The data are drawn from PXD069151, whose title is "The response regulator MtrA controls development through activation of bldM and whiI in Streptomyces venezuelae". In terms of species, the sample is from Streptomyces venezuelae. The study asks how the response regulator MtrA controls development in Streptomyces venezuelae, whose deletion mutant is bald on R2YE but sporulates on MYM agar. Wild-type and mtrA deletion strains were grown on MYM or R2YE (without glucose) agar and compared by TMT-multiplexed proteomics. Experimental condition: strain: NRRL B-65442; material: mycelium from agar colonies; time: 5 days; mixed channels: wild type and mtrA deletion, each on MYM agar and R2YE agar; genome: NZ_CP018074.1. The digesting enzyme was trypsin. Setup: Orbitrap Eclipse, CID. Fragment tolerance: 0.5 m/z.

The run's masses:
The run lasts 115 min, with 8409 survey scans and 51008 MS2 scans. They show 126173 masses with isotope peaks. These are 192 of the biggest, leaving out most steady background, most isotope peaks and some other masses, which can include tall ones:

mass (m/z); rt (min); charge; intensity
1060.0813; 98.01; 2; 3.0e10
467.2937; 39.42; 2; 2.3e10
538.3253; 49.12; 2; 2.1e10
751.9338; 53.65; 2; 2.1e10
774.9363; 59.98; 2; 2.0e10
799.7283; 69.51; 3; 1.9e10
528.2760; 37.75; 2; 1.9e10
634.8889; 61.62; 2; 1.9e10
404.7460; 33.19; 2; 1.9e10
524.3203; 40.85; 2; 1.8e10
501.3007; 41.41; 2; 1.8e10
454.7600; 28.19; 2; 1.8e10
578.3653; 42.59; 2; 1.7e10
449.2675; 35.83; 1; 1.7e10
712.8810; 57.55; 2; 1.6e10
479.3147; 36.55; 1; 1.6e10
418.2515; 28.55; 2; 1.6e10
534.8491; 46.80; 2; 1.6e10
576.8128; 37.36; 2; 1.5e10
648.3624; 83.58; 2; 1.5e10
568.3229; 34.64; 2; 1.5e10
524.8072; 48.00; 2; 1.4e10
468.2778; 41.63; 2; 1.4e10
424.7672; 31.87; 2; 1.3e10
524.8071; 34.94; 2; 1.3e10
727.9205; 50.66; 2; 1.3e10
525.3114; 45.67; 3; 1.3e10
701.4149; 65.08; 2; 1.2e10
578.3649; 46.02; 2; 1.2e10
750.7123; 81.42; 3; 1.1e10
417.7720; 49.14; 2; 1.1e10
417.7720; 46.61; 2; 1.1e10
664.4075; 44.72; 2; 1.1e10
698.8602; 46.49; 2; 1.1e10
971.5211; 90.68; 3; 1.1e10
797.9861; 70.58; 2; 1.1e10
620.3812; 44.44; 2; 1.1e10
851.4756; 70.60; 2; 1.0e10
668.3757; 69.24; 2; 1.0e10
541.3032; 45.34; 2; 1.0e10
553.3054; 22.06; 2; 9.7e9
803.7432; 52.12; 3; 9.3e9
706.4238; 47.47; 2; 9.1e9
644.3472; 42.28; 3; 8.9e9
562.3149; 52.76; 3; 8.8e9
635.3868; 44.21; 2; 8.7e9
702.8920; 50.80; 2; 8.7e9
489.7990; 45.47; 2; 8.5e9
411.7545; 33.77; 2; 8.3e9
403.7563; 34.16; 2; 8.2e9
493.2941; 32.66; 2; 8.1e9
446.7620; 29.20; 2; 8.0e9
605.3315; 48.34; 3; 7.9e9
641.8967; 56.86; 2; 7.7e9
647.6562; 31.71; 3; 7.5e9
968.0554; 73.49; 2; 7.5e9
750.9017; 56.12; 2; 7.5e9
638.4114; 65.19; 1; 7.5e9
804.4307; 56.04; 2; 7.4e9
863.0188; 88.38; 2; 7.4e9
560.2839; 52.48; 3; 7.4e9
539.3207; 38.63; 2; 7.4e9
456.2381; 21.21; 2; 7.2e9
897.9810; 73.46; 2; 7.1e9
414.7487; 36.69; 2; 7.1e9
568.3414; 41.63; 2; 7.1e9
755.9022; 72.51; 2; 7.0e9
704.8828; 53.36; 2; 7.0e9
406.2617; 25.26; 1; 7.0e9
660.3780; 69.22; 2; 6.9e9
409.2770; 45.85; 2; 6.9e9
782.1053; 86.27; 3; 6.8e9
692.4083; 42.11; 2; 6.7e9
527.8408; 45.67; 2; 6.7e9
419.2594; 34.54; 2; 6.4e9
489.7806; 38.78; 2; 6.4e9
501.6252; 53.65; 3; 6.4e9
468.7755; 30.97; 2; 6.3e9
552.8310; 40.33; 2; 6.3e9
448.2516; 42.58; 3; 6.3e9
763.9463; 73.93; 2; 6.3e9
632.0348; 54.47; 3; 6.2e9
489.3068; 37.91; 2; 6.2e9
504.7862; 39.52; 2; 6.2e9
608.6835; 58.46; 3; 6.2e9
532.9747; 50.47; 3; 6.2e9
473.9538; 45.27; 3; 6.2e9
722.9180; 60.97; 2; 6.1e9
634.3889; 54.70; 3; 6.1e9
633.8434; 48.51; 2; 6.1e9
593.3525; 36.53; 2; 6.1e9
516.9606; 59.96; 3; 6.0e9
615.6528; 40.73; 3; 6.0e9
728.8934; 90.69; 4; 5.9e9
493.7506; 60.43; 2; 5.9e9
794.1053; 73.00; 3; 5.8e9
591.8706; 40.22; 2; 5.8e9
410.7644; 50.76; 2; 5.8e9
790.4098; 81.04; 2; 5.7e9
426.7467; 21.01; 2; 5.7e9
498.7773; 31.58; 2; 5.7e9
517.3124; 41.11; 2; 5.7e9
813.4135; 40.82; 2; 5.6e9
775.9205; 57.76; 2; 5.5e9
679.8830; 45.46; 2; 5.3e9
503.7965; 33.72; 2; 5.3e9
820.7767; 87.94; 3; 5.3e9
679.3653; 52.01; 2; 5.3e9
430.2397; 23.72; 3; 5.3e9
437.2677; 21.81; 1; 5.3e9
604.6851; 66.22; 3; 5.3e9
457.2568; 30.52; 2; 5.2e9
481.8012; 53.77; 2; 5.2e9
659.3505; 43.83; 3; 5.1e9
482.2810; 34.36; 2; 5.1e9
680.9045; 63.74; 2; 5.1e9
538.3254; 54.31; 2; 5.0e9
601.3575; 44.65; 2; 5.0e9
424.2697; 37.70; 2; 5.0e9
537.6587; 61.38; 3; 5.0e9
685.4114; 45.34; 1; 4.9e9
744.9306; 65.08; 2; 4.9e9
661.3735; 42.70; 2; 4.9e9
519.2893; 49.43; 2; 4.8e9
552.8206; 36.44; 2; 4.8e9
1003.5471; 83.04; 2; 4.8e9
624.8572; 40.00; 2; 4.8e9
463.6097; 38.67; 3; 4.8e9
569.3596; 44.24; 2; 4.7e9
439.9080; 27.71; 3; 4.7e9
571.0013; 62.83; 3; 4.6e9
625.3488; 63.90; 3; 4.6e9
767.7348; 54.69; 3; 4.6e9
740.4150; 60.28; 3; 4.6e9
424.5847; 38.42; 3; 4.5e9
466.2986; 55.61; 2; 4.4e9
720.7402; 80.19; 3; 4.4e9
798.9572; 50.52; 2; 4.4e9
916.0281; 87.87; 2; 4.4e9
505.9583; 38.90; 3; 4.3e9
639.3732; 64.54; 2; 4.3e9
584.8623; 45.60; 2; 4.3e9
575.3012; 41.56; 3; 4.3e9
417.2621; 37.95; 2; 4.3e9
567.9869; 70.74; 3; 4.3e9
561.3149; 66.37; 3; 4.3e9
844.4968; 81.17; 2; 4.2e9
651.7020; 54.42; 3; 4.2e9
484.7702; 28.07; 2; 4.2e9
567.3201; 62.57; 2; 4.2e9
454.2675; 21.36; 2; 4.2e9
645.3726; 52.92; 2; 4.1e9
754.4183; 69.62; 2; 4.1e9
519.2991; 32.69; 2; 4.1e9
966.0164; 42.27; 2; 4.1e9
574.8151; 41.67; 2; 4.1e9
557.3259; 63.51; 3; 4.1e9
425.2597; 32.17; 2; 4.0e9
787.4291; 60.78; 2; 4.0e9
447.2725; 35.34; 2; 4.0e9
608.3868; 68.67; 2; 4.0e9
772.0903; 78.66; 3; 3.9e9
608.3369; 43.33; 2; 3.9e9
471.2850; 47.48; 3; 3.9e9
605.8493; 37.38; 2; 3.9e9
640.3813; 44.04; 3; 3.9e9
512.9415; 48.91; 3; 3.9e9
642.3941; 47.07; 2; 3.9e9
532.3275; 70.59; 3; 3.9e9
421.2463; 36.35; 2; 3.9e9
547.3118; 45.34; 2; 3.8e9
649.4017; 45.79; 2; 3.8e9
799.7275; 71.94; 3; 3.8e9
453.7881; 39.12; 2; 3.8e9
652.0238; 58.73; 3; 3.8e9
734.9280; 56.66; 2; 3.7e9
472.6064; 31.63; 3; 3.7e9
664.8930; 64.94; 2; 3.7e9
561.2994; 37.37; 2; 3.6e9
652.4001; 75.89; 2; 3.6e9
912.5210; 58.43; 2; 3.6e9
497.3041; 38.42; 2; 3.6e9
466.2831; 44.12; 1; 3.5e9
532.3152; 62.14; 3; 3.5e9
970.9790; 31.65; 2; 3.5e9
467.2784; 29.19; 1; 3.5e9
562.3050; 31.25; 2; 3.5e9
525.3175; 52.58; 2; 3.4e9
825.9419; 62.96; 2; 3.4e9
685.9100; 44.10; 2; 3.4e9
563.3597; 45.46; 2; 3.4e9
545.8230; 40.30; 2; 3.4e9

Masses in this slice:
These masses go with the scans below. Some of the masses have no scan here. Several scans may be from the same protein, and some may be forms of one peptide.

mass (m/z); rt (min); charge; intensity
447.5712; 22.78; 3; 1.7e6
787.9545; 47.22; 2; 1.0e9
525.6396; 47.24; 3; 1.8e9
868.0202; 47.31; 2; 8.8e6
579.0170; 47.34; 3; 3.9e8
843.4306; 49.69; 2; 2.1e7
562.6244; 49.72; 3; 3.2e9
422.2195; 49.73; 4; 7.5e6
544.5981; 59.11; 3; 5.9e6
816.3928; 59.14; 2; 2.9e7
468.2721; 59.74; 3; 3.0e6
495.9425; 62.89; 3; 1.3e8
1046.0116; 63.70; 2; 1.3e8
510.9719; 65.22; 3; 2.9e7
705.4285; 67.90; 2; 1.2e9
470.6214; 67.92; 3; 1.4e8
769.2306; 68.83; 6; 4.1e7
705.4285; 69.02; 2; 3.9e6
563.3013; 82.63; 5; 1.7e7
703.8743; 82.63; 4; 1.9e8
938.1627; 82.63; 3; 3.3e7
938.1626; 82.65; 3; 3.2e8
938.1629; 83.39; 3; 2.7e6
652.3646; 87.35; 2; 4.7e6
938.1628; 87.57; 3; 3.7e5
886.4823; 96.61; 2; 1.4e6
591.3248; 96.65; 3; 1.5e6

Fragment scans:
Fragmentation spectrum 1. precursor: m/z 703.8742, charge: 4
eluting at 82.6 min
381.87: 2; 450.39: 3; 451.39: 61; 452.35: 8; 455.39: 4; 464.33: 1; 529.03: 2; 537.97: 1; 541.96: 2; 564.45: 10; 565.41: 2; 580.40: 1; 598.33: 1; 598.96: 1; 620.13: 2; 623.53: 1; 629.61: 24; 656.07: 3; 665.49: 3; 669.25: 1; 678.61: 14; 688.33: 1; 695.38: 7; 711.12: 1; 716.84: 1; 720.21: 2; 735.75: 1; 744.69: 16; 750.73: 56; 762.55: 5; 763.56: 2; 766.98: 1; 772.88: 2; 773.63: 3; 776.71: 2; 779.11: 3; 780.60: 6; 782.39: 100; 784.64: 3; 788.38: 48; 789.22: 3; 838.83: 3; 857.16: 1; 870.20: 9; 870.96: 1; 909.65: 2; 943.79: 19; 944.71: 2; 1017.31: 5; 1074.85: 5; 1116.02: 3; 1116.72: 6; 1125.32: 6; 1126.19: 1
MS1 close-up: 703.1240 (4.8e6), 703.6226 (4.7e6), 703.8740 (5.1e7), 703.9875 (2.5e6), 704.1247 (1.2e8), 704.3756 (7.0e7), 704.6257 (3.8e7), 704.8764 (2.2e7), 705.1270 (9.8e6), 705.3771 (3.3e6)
Fragment matches: 451.39 -> y(1), 452.35 -> y(1) 13C, 564.45 -> y(2), 565.41 -> y(2) 13C, 656.07 -> b(9)²⁺, 665.49 -> y(3), 720.21 -> b(10)²⁺, 762.55 -> y(4)-H2O, 763.56 -> y(4)-H2O 13C, 780.60 -> y(4), 784.64 -> b(11)²⁺, 870.20 -> b(13)²⁺, 909.65 -> y(5)-H2O, 943.79 -> b(14)²⁺, 1017.31 -> b(15)²⁺, 1125.32 -> b(17)²⁺
Top candidate: [TMTpro]-EGLNQHVLDQEGNFFDTLK[TMTpro], very strong, 99%
Protein: Aspartate aminotransferase family protein (DEJ46_10990, A0A5P2AMW7)

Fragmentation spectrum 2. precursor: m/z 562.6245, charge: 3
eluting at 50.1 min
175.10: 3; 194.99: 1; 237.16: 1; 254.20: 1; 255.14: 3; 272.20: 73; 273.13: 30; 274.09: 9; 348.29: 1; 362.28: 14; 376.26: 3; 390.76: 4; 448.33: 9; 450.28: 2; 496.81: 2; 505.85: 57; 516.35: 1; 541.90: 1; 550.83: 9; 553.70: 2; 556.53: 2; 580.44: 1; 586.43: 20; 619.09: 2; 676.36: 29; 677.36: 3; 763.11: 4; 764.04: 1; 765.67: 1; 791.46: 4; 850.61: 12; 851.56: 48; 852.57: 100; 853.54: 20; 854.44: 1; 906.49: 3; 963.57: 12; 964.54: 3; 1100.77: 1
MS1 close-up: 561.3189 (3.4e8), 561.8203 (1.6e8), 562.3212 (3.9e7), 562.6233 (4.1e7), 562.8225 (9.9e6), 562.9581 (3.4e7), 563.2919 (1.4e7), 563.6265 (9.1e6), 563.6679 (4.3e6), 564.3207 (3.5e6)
Fragment matches: 175.10 -> y(1), 362.28 -> b(4)²⁺ or y(3)-NH3, 376.26 -> b(1), 390.76 -> b(5)²⁺, 448.33 -> b(6)²⁺, 450.28 -> y(4), 505.85 -> b(7)²⁺, 550.83 -> y(10)²⁺, 586.43 -> b(3), 676.36 -> y(6), 677.36 -> y(6) 13C, 791.46 -> y(7), 906.49 -> y(8), 963.57 -> y(9), 964.54 -> y(9) 13C
Top candidate: [TMTpro]-APIHGDDPEAFGR, very strong, 99%
Protein: Aspartate aminotransferase family protein (DEJ46_10990, A0A5P2AMW7)

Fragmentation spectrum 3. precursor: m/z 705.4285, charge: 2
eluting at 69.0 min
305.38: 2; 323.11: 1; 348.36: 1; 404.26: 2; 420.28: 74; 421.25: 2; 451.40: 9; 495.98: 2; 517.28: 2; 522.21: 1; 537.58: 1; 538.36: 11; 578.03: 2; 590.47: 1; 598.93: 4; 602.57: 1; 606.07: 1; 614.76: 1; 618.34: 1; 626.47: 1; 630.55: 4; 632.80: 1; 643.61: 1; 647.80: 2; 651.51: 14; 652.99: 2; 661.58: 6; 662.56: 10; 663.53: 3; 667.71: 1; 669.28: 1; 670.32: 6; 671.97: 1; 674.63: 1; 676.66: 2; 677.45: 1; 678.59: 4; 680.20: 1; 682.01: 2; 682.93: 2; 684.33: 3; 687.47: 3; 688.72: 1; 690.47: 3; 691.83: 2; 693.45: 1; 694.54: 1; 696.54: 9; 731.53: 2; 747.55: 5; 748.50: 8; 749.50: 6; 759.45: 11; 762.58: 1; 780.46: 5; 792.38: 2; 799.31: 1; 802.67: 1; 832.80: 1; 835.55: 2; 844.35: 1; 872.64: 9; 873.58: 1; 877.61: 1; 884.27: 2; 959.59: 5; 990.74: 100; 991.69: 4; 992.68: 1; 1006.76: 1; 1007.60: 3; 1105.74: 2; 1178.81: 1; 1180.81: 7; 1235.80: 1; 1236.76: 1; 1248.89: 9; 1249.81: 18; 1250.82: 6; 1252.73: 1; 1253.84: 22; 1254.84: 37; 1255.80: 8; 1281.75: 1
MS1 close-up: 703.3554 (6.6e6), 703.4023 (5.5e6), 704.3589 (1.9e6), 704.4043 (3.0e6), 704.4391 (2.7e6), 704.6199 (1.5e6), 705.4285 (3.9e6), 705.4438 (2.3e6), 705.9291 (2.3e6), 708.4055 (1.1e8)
Fragment matches: 420.28 -> b(1), 421.25 -> b(1) 13C, 451.40 -> y(1), 538.36 -> y(2), 630.55 -> b(3), 651.51 -> y(3), 696.54 -> prec-H2O²⁺, 759.45 -> b(4), 780.46 -> y(4), 872.64 -> b(5), 873.58 -> b(5) 13C, 959.59 -> b(6), 990.74 -> y(6), 991.69 -> y(6) 13C
Top candidate: [TMTpro]-DPLELSK[TMTpro], strong, 95%
Protein: Phenylacetic acid degradation protein PaaN (paaN, A0A5P2AS75)

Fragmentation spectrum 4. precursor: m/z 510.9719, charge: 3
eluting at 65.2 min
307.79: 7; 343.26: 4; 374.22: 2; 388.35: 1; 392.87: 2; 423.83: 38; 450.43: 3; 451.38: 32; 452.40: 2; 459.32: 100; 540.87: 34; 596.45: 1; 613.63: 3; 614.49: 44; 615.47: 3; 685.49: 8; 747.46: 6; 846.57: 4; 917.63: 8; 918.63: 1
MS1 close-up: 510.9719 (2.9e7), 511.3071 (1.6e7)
Fragment matches: 307.79 -> y(2)²⁺, 343.26 -> y(3)²⁺, 392.87 -> y(4)²⁺, 423.83 -> b(5)²⁺, 450.43 -> b(6)-H2O²⁺, 451.38 -> y(1), 452.40 -> y(1) 13C, 459.32 -> b(6)²⁺, 540.87 -> b(7)²⁺, 596.45 -> y(2)-H2O, 614.49 -> y(2), 615.47 -> y(2) 13C, 685.49 -> y(3), 747.46 -> b(4), 846.57 -> b(5), 917.63 -> b(6), 918.63 -> b(6) 13C
Top candidate: [TMTpro]-ELAEVAYK[TMTpro], very strong, 99%
Protein: Aspartate aminotransferase family protein (DEJ46_10990, A0A5P2AMW7)

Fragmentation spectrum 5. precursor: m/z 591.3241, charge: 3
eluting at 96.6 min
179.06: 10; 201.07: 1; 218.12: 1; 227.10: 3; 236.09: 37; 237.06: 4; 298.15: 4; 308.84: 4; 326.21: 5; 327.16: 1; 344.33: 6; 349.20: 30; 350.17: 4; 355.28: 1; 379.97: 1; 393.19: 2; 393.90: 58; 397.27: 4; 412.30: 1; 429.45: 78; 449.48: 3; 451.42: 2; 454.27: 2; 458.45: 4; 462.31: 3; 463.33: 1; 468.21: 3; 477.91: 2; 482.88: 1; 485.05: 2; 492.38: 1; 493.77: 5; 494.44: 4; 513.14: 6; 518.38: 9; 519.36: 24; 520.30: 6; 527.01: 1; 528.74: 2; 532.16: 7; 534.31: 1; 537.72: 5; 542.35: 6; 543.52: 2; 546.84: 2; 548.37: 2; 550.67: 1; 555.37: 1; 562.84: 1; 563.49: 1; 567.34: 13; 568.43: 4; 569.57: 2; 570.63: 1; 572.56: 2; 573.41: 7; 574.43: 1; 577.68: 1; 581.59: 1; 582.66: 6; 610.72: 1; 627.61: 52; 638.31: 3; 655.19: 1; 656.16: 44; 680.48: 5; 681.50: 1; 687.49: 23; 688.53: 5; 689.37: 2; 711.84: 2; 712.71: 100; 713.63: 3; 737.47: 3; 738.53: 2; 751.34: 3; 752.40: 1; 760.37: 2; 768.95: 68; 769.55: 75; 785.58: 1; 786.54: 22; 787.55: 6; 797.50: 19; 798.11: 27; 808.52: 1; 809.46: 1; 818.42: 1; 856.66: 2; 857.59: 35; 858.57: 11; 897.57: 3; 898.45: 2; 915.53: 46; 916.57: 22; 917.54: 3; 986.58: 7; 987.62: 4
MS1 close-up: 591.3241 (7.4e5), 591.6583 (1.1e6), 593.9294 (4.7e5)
Fragment matches: 179.06 -> y(1), 236.09 -> y(2), 349.20 -> y(3), 350.17 -> y(3) 13C, 393.90 -> b(5)²⁺, 429.45 -> b(6)²⁺, 462.31 -> y(4), 463.33 -> y(4) 13C, 477.91 -> b(7)²⁺, 519.36 -> y(5) or b(2), 542.35 -> b(8)²⁺, 627.61 -> b(10)²⁺, 656.16 -> b(11)²⁺, 687.49 -> b(4), 688.53 -> b(4) 13C, 712.71 -> b(12)²⁺, 768.95 -> b(13)²⁺, 786.54 -> b(5), 787.55 -> b(5) 13C, 797.50 -> b(14)²⁺, 857.59 -> b(6), 858.57 -> b(6) 13C, 915.53 -> y(9), 916.57 -> y(9) 13C, 986.58 -> y(10), 987.62 -> y(10) 13C
Top candidate: [TMTpro]-VDPAVAPEVAGLLGC[Carbamidomethyl], very strong, 99%
Protein: S-(Hydroxymethyl)mycothiol dehydrogenase (DEJ46_31635, A0A5P2AZC4)

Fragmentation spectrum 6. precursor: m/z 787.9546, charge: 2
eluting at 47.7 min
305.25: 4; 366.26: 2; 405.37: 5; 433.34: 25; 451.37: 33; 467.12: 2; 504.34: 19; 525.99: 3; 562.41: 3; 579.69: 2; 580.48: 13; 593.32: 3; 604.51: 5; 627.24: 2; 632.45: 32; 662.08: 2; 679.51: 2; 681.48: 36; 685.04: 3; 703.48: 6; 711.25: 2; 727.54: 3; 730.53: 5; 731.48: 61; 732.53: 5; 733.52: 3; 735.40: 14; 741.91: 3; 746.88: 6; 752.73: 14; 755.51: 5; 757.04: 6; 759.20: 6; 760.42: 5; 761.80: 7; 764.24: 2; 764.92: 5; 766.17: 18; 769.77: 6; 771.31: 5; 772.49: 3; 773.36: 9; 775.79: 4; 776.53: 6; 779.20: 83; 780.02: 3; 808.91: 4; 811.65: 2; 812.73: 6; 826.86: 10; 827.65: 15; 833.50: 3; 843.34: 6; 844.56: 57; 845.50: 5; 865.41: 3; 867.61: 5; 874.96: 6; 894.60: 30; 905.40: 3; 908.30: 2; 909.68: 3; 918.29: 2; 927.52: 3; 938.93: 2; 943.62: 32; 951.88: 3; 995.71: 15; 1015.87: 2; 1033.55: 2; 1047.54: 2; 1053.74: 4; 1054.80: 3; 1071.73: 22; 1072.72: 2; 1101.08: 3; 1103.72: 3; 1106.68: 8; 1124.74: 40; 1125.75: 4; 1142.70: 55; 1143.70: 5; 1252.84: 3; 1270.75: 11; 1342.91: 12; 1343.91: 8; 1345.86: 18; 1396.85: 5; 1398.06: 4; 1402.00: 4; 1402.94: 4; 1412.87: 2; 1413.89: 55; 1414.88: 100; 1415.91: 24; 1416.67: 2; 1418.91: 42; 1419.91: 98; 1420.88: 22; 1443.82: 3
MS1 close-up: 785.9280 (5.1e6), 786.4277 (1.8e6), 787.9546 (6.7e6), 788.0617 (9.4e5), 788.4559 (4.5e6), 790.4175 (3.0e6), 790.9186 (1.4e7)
Fragment matches: 405.37 -> a(1), 433.34 -> b(1), 451.37 -> y(1), 504.34 -> b(2), 562.41 -> y(2)-H2O, 580.48 -> y(2), 604.51 -> a(3), 632.45 -> b(3), 681.48 -> y(3), 703.48 -> a(4), 731.48 -> b(4), 732.53 -> b(4) 13C, 779.20 -> prec-H2O²⁺, 844.56 -> y(4), 845.50 -> y(4) 13C, 894.60 -> b(5), 943.62 -> y(5), 995.71 -> b(6), 1053.74 -> y(6)-H2O, 1054.80 -> y(6)-H2O 13C, 1071.73 -> y(6), 1072.72 -> y(6) 13C, 1106.68 -> b(7)-H2O, 1124.74 -> b(7), 1142.70 -> y(7), 1143.70 -> y(7) 13C
Top candidate: [TMTpro]-QAQVYTEK[TMTpro], very strong, 99%
Protein: Phenylacetic acid degradation protein PaaN (paaN, A0A5P2AS75)

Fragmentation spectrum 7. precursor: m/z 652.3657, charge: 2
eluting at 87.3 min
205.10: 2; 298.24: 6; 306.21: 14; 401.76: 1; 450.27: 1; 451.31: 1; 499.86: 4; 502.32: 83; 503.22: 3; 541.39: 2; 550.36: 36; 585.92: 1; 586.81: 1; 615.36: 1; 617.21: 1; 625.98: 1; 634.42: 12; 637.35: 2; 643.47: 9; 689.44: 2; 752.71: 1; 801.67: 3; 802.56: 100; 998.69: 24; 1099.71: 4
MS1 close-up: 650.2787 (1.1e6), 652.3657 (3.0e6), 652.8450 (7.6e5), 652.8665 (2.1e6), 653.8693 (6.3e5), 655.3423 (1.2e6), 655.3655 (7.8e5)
Fragment matches: 205.10 -> y(1), 306.21 -> y(2), 502.32 -> y(4), 503.22 -> y(4) 13C, 643.47 -> prec-H2O²⁺, 689.44 -> b(4), 802.56 -> b(5), 998.69 -> b(7), 1099.71 -> b(8)
Top candidate: [TMTpro]-GPETLPVTW, moderate, 80%
Protein: Cytochrome P450 (DEJ46_36600, A0A5P2B2I7), if the peptide is right

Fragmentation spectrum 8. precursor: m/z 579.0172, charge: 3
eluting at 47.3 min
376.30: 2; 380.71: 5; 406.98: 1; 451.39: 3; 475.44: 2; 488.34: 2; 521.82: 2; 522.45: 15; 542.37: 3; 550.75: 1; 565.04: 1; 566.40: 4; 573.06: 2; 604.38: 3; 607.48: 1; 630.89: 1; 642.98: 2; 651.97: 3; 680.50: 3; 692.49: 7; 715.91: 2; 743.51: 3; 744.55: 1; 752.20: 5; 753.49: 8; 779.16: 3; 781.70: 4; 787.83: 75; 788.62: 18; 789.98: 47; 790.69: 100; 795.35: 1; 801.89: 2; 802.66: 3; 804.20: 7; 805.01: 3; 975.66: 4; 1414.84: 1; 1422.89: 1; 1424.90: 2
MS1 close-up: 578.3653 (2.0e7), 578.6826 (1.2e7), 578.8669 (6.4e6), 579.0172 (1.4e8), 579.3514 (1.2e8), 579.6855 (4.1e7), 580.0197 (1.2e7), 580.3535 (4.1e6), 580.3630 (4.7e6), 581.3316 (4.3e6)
Fragment matches: 376.30 -> b(1), 380.71 -> b(4)²⁺, 451.39 -> y(1), 488.34 -> y(7)²⁺, 522.45 -> y(2), 566.40 -> y(8)²⁺, 573.06 -> prec-H2O³⁺, 604.38 -> b(3), 680.50 -> y(10)²⁺, 692.49 -> y(4), 743.51 -> b(4)-NH3, 744.55 -> b(4)-NH3 13C, 975.66 -> y(7)
Top candidate: [TMTpro]-AVERPGEGIAK[TMTpro], strong, 90%
Protein: Phenylacetic acid degradation protein PaaN (paaN, A0A5P2AS75)

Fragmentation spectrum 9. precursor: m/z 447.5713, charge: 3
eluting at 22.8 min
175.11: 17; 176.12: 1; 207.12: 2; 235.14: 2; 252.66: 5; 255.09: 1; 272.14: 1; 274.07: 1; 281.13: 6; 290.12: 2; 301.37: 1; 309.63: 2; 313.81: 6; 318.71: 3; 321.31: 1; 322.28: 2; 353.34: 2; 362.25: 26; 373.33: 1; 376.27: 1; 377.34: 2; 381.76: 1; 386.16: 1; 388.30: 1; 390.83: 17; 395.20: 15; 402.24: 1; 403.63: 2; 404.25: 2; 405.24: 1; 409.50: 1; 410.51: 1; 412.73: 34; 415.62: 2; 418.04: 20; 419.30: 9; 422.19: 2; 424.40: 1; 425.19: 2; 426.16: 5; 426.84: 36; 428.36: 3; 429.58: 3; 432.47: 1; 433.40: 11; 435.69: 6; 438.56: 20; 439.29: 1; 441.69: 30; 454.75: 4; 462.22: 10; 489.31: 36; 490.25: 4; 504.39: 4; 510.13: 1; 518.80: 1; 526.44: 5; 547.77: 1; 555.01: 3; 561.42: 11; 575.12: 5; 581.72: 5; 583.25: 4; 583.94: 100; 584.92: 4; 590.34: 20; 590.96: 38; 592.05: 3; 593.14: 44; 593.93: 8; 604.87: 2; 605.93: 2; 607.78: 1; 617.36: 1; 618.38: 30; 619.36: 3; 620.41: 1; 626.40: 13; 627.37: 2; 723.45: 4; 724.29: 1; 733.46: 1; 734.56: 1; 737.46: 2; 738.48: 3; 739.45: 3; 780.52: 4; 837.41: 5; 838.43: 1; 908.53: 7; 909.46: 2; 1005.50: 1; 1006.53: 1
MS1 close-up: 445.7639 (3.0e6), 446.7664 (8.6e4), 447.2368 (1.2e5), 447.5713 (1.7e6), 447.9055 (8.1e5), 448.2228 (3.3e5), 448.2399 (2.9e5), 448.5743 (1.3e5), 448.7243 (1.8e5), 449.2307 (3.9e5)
Fragment matches: 175.11 -> y(1), 313.81 -> y(5)²⁺, 353.34 -> y(6)-H2O²⁺, 362.25 -> y(6)²⁺, 390.83 -> y(7)²⁺, 418.04 -> b(6)-H2O²⁺, 419.30 -> y(8)²⁺, 426.84 -> b(6)²⁺, 433.40 -> b(1), 441.69 -> prec-H2O³⁺, 454.75 -> y(9)²⁺, 462.22 -> b(7)²⁺, 489.31 -> y(4), 490.25 -> y(4) 13C, 504.39 -> b(2), 526.44 -> b(8)²⁺, 561.42 -> b(3), 583.94 -> b(9)²⁺, 590.34 -> a(4), 618.38 -> b(4), 619.36 -> b(4) 13C, 626.40 -> y(5), 627.37 -> y(5) 13C, 723.45 -> y(6), 724.29 -> y(6) 13C, 780.52 -> y(7), 837.41 -> y(8), 838.43 -> y(8) 13C, 908.53 -> y(9), 909.46 -> y(9) 13C
Top candidate: [TMTpro]-QAGGPHAQDR, very strong, 99%
Protein: Phenylacetic acid degradation protein PaaN (paaN, A0A5P2AS75)

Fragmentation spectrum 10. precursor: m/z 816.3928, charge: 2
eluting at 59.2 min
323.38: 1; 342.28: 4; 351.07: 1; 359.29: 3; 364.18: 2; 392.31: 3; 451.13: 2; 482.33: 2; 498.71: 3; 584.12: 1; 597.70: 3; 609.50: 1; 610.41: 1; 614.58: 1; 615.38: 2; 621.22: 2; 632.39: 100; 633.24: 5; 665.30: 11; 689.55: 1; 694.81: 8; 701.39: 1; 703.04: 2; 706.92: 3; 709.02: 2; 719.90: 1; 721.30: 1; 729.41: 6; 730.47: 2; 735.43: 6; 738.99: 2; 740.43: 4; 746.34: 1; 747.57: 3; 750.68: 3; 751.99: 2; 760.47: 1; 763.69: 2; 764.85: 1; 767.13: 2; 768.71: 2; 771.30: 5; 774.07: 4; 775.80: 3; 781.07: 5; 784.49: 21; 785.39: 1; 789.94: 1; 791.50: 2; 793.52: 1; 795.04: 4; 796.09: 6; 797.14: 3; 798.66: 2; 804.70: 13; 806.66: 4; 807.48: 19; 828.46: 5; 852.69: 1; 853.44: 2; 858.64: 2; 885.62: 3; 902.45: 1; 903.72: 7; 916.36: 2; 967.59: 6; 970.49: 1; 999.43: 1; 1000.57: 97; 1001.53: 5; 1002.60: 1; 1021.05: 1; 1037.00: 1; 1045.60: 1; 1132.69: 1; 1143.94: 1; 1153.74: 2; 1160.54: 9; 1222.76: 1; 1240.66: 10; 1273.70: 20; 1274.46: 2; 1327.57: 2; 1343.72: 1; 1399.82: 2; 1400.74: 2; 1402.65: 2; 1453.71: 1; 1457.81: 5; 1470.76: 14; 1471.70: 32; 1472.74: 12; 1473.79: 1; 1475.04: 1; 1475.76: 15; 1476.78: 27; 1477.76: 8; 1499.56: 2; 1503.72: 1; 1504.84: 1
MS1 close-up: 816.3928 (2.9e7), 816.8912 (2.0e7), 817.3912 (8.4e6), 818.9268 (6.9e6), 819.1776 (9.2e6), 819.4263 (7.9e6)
Fragment matches: 342.28 -> y(3)-NH3, 359.29 -> y(3), 392.31 -> b(1), 615.38 -> y(5)-NH3, 632.39 -> y(5), 633.24 -> y(5) 13C, 665.30 -> b(3), 729.41 -> y(6)-H2O, 747.57 -> y(6), 804.70 -> y(7), 807.48 -> prec-H2O²⁺, 828.46 -> b(4), 885.62 -> b(5), 967.59 -> y(8), 1000.57 -> b(6), 1001.53 -> b(6) 13C, 1160.54 -> b(7), 1240.66 -> y(10), 1273.70 -> b(8), 1457.81 -> b(10)
Top candidate: [TMTpro]-SSWYGDC[Carbamidomethyl]LPSR, very strong, 99%
Protein: S-(Hydroxymethyl)mycothiol dehydrogenase (DEJ46_31635, A0A5P2AZC4)

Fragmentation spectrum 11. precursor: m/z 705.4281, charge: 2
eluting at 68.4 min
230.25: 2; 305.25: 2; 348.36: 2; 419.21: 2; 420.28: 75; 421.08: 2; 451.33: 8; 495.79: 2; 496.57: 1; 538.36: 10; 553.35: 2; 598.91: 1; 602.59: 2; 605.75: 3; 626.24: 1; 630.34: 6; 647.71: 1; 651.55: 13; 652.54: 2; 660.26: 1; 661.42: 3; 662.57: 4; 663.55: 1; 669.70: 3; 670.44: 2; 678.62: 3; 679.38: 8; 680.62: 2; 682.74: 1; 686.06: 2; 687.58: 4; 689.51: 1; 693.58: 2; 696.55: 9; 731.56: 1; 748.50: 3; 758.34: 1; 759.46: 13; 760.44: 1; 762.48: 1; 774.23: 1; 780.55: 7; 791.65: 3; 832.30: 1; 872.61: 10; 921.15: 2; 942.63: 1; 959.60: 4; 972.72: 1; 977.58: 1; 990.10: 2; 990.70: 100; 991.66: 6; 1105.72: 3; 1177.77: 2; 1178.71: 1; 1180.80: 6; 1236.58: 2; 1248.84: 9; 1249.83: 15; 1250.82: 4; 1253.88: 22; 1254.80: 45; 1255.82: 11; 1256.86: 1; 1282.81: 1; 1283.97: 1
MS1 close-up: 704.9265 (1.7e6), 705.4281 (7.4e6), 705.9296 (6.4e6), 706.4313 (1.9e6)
The same precursor as scan 3. Recurring here: scan 3's b(4), b(5), b(6), y(1), y(2), y(3), y(4) and y(6).
Fragment matches: 420.28 -> b(1), 451.33 -> y(1), 538.36 -> y(2), 630.34 -> b(3), 651.55 -> y(3), 652.54 -> y(3) 13C, 696.55 -> prec-H2O²⁺, 759.46 -> b(4), 760.44 -> b(4) 13C, 780.55 -> y(4), 872.61 -> b(5), 959.60 -> b(6), 990.70 -> y(6), 991.66 -> y(6) 13C
Top candidate: [TMTpro]-DPLELSK[TMTpro], strong, 90%
Protein: Phenylacetic acid degradation protein PaaN (paaN, A0A5P2AS75)

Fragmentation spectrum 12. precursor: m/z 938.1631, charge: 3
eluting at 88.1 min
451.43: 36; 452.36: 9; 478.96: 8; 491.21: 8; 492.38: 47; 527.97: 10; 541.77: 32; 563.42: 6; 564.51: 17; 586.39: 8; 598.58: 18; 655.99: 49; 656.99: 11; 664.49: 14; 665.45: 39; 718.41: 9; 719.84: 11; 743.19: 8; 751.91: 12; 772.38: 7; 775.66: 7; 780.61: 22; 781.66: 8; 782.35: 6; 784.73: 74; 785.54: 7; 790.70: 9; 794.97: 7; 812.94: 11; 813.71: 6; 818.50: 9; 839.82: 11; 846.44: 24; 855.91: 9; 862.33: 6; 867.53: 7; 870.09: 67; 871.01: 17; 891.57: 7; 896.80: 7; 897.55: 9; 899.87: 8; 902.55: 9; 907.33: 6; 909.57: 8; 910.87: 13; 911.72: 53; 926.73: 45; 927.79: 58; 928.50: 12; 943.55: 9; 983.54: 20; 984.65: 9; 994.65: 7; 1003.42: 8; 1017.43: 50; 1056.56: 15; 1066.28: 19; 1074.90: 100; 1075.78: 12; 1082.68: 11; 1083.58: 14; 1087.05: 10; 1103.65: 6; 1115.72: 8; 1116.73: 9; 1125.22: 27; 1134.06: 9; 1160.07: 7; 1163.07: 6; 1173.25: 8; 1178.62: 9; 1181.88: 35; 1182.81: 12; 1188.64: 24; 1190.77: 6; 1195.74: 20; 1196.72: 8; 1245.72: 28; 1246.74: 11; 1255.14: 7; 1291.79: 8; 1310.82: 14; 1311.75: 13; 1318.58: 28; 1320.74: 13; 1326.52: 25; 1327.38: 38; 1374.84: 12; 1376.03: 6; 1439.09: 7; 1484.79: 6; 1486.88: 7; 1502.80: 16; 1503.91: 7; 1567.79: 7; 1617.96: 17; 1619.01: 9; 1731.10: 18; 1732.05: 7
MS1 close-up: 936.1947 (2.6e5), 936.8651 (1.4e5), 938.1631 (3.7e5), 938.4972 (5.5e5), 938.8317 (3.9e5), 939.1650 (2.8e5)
Same neutral mass as scan 1, at another charge, but 5 min later. The peaks in common include scan 1's b(13)²⁺, b(14)²⁺, b(15)²⁺, b(17)²⁺, y(1), y(2), y(3) and y(4).
Fragment matches: 451.43 -> y(1), 452.36 -> y(1) 13C, 491.21 -> b(2), 492.38 -> b(6)²⁺, 541.77 -> b(7)²⁺, 564.51 -> y(2), 586.39 -> b(3)-H2O, 598.58 -> b(8)²⁺, 655.99 -> b(9)²⁺, 665.45 -> y(3), 718.41 -> b(4), 719.84 -> b(10)²⁺, 751.91 -> y(10)²⁺, 775.66 -> b(11)-H2O²⁺, 780.61 -> y(4), 781.66 -> y(4) 13C, 784.73 -> b(11)²⁺, 812.94 -> b(12)²⁺, 818.50 -> a(5), 846.44 -> b(5), 870.09 -> b(13)²⁺, 909.57 -> y(5)-H2O, 927.79 -> y(5), 943.55 -> b(14)²⁺, 983.54 -> b(6), 984.65 -> b(6) 13C, 1017.43 -> b(15)²⁺, 1056.56 -> y(6)-H2O, 1074.90 -> b(16)²⁺ or y(6), 1082.68 -> b(7), 1125.22 -> b(17)²⁺, 1178.62 -> b(8)-NH3, 1181.88 -> b(18)²⁺, 1188.64 -> y(7), 1195.74 -> b(8), 1196.72 -> b(8) 13C, 1245.72 -> y(8), 1246.74 -> y(8) 13C, 1310.82 -> b(9), 1311.75 -> b(9) 13C, 1374.84 -> y(9), 1376.03 -> y(9) 13C, 1484.79 -> y(10)-H2O, 1502.80 -> y(10), 1503.91 -> y(10) 13C, 1567.79 -> b(11), 1617.96 -> y(11), 1619.01 -> y(11) 13C, 1731.10 -> y(12), 1732.05 -> y(12) 13C
Top candidate: [TMTpro]-EGLNQHVLDQEGNFFDTLK[TMTpro], very strong, 99%
Protein: Aspartate aminotransferase family protein (DEJ46_10990, A0A5P2AMW7)

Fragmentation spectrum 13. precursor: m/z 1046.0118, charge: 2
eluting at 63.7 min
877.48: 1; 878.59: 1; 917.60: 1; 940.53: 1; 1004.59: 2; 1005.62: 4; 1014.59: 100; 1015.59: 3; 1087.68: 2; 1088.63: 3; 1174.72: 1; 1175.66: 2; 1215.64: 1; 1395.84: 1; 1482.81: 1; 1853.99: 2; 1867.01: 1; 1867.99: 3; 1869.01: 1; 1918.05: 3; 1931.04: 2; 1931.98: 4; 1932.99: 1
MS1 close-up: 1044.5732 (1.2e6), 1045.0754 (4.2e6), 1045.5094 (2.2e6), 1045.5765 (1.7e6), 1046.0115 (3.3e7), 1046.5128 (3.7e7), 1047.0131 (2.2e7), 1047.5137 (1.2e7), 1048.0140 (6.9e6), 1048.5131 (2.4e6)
Fragment matches: 1004.59 -> b(7)
Top candidate: [TMTpro]-GM[Oxidation]TSGYSPIGAC[Carbamidomethyl]IVSDR, weak, 60%
Protein: Aspartate aminotransferase family protein (DEJ46_10990, A0A5P2AMW7), if the peptide is right

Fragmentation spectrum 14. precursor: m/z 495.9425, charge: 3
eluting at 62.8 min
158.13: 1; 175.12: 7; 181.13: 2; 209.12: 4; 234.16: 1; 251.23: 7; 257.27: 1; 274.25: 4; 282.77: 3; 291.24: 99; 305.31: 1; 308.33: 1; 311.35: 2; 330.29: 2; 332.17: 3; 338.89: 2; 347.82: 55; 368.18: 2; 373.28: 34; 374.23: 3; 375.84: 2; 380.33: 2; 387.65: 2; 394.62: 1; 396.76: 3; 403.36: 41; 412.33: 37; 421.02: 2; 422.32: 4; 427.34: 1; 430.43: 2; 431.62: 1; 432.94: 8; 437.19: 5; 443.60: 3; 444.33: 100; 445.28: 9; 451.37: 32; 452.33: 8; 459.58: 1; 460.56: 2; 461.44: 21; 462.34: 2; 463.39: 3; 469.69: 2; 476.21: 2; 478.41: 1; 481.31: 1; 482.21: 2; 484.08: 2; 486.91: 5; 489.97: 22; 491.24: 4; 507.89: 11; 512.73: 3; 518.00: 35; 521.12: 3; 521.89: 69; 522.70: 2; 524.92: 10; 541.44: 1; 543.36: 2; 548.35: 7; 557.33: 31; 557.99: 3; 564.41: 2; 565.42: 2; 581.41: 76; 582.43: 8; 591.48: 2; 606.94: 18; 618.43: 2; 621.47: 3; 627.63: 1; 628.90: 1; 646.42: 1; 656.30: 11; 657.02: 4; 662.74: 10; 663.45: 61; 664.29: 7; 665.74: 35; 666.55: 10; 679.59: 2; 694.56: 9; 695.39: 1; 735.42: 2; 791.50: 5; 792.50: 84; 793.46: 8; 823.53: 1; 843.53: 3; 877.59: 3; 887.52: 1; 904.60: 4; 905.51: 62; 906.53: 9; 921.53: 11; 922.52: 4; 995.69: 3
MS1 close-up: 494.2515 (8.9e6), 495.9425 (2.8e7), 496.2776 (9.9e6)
Fragment matches: 175.12 -> y(1), 274.25 -> y(2), 291.24 -> y(5)²⁺, 347.82 -> y(6)²⁺, 373.28 -> y(3), 374.23 -> y(3) 13C, 412.33 -> y(7)²⁺, 444.33 -> y(4), 445.28 -> y(4) 13C, 463.39 -> a(1), 491.24 -> b(1), 521.89 -> b(6)²⁺, 548.35 -> b(2), 557.33 -> b(7)²⁺, 564.41 -> y(5)-NH3, 581.41 -> y(5), 582.43 -> y(5) 13C, 606.94 -> b(8)²⁺, 656.30 -> b(9)²⁺, 663.45 -> b(3), 664.29 -> b(3) 13C, 694.56 -> y(6), 695.39 -> y(6) 13C, 792.50 -> b(4), 793.46 -> b(4) 13C, 823.53 -> y(7), 905.51 -> b(5), 906.53 -> b(5) 13C, 921.53 -> y(8)-NH3, 922.52 -> y(8)-NH3 13C, 995.69 -> y(9)
Top candidate: [TMTpro]-WGDEIHAVVR, very strong, 99%
Protein: Glutamine--fructose-6-phosphate aminotransferase [isomerizing] (glmS, A0A5P2AQ86)

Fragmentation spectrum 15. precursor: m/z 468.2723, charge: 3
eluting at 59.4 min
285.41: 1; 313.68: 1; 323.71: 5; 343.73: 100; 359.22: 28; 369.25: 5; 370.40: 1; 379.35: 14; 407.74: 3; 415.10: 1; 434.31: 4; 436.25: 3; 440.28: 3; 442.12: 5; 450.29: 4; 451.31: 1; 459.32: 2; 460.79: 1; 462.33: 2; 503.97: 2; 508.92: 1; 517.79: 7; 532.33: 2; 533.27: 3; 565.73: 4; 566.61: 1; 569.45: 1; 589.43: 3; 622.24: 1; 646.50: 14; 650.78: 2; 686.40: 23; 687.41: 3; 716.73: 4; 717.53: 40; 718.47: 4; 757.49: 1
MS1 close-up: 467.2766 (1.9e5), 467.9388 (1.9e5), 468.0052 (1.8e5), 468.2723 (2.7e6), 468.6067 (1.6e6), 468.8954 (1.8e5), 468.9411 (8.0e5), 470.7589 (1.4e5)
Fragment matches: 343.73 -> y(6)²⁺, 359.22 -> b(4)²⁺, 369.25 -> y(3), 370.40 -> y(3) 13C, 379.35 -> y(7)²⁺, 407.74 -> b(5)²⁺, 434.31 -> b(1), 517.79 -> b(7)²⁺, 532.33 -> y(4), 533.27 -> b(2), 589.43 -> y(5), 646.50 -> b(3), 686.40 -> y(6), 687.41 -> y(6) 13C, 717.53 -> b(4), 718.47 -> b(4) 13C
Top candidate: [TMTpro]-EVLAPGYPPR, very strong, 99%
Protein: Uncharacterized protein (DEJ46_30845, A0A5P2B1G6)

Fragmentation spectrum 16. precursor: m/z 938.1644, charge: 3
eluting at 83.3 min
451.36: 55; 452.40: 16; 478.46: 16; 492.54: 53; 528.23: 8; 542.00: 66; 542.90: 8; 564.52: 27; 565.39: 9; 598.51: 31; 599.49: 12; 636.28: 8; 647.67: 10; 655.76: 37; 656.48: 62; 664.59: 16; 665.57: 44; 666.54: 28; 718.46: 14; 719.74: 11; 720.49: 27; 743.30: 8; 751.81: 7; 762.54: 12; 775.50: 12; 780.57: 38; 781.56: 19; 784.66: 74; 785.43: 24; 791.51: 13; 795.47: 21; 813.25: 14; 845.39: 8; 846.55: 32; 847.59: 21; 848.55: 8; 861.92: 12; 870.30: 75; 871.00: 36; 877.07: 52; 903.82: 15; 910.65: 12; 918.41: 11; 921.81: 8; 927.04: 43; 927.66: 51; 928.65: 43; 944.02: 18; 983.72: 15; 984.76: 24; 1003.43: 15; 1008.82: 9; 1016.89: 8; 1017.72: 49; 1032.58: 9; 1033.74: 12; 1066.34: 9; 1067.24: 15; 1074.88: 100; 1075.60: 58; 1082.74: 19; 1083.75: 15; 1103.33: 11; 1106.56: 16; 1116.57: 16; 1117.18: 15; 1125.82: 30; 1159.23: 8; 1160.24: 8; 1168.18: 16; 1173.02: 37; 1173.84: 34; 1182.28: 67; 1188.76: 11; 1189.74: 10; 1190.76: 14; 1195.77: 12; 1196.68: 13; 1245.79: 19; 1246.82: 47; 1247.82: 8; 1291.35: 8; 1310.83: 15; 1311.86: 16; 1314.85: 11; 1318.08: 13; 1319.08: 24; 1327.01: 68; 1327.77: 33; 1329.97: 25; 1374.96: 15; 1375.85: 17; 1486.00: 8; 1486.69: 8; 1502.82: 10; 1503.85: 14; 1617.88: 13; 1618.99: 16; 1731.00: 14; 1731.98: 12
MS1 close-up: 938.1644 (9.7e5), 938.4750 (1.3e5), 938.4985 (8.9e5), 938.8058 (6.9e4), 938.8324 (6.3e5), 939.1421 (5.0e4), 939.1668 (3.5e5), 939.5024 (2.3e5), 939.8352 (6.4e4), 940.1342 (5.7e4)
Same neutral mass as scan 1, at another charge. Recurring here: scan 1's b(11)²⁺, b(13)²⁺, y(1), y(2), y(3) and y(4).
Fragment matches: 451.36 -> y(1), 452.40 -> y(1) 13C, 492.54 -> b(6)²⁺, 542.00 -> b(7)²⁺, 564.52 -> y(2), 565.39 -> y(2) 13C, 598.51 -> b(8)²⁺, 665.57 -> y(3), 718.46 -> b(4), 751.81 -> y(10)²⁺, 762.54 -> y(4)-H2O, 780.57 -> y(4), 781.56 -> y(4) 13C, 784.66 -> b(11)²⁺, 813.25 -> b(12)²⁺, 846.55 -> b(5), 847.59 -> b(5) 13C, 870.30 -> b(13)²⁺, 910.65 -> y(5)-NH3, 927.66 -> y(5), 1074.88 -> b(16)²⁺ or y(6), 1082.74 -> b(7), 1083.75 -> b(7) 13C, 1188.76 -> y(7), 1189.74 -> y(7) 13C, 1195.77 -> b(8), 1245.79 -> y(8), 1310.83 -> b(9), 1502.82 -> y(10), 1617.88 -> y(11), 1618.99 -> y(11) 13C, 1731.00 -> y(12), 1731.98 -> y(12) 13C
Top candidate: [TMTpro]-EGLNQHVLDQEGNFFDTLK[TMTpro], very strong, 99%
Protein: Aspartate aminotransferase family protein (DEJ46_10990, A0A5P2AMW7)

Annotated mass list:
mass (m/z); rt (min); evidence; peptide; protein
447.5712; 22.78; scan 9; [TMTpro]-QAGGPHAQDR; paaN
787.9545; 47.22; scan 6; [TMTpro]-QAQVYTEK[TMTpro]; paaN
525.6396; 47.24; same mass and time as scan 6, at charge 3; [TMTpro]-QAQVYTEK[TMTpro]; paaN
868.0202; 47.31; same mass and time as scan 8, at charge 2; [TMTpro]-AVERPGEGIAK[TMTpro]; paaN
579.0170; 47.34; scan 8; [TMTpro]-AVERPGEGIAK[TMTpro]; paaN
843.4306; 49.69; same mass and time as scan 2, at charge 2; [TMTpro]-APIHGDDPEAFGR; Aspartate aminotransferase family protein (A0A5P2AMW7)
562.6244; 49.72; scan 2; [TMTpro]-APIHGDDPEAFGR; Aspartate aminotransferase family protein (A0A5P2AMW7)
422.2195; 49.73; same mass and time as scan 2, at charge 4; [TMTpro]-APIHGDDPEAFGR; Aspartate aminotransferase family protein (A0A5P2AMW7)
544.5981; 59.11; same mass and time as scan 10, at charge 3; [TMTpro]-SSWYGDC[Carbamidomethyl]LPSR; S-(Hydroxymethyl)mycothiol dehydrogenase (A0A5P2AZC4)
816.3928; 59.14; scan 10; [TMTpro]-SSWYGDC[Carbamidomethyl]LPSR; S-(Hydroxymethyl)mycothiol dehydrogenase (A0A5P2AZC4)
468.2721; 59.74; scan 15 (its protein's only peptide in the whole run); [TMTpro]-EVLAPGYPPR; Uncharacterized protein (A0A5P2B1G6) (rests on one peptide)
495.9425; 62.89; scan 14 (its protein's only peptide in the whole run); [TMTpro]-WGDEIHAVVR; glmS (rests on one peptide)
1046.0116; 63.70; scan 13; [TMTpro]-GM[Oxidation]TSGYSPIGAC[Carbamidomethyl]IVSDR (uncertain); Aspartate aminotransferase family protein (A0A5P2AMW7), if the peptide is right
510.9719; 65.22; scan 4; [TMTpro]-ELAEVAYK[TMTpro]; Aspartate aminotransferase family protein (A0A5P2AMW7)
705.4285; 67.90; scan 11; [TMTpro]-DPLELSK[TMTpro]; paaN
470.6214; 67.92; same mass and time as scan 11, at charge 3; [TMTpro]-DPLELSK[TMTpro]; paaN
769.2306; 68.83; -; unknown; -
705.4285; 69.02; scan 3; [TMTpro]-DPLELSK[TMTpro]; paaN
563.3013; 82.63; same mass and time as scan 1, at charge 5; [TMTpro]-EGLNQHVLDQEGNFFDTLK[TMTpro]; Aspartate aminotransferase family protein (A0A5P2AMW7)
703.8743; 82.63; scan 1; [TMTpro]-EGLNQHVLDQEGNFFDTLK[TMTpro]; Aspartate aminotransferase family protein (A0A5P2AMW7)
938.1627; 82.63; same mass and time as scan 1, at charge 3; [TMTpro]-EGLNQHVLDQEGNFFDTLK[TMTpro]; Aspartate aminotransferase family protein (A0A5P2AMW7)
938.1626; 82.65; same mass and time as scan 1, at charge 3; [TMTpro]-EGLNQHVLDQEGNFFDTLK[TMTpro]; Aspartate aminotransferase family protein (A0A5P2AMW7)
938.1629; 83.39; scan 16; [TMTpro]-EGLNQHVLDQEGNFFDTLK[TMTpro]; Aspartate aminotransferase family protein (A0A5P2AMW7)
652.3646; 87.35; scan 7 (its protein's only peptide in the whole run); [TMTpro]-GPETLPVTW (uncertain); Cytochrome P450 (A0A5P2B2I7), if the peptide is right (rests on one peptide)
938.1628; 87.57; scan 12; [TMTpro]-EGLNQHVLDQEGNFFDTLK[TMTpro]; Aspartate aminotransferase family protein (A0A5P2AMW7)
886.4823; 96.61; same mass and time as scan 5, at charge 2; [TMTpro]-VDPAVAPEVAGLLGC[Carbamidomethyl]; S-(Hydroxymethyl)mycothiol dehydrogenase (A0A5P2AZC4)
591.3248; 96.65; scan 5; [TMTpro]-VDPAVAPEVAGLLGC[Carbamidomethyl]; S-(Hydroxymethyl)mycothiol dehydrogenase (A0A5P2AZC4)

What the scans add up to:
- Scans 1, 2, 4, 12 and 16: 3 peptides of Aspartate aminotransferase family protein (DEJ46_10990, A0A5P2AMW7). These scans cover residues 65-72, 185-197 and 338-356 of its 453 residues. Scan 13 may belong here too.
- Scans 3, 6, 8, 9 and 11: 4 peptides of Phenylacetic acid degradation protein PaaN (paaN, A0A5P2AS75). These scans cover residues 156-165, 195-201, 274-284 and 313-320 of its 568 residues.
- Scans 5 and 10: 2 peptides of S-(Hydroxymethyl)mycothiol dehydrogenase (DEJ46_31635, A0A5P2AZC4). These scans cover residues 148-162 and 303-313 of its 361 residues.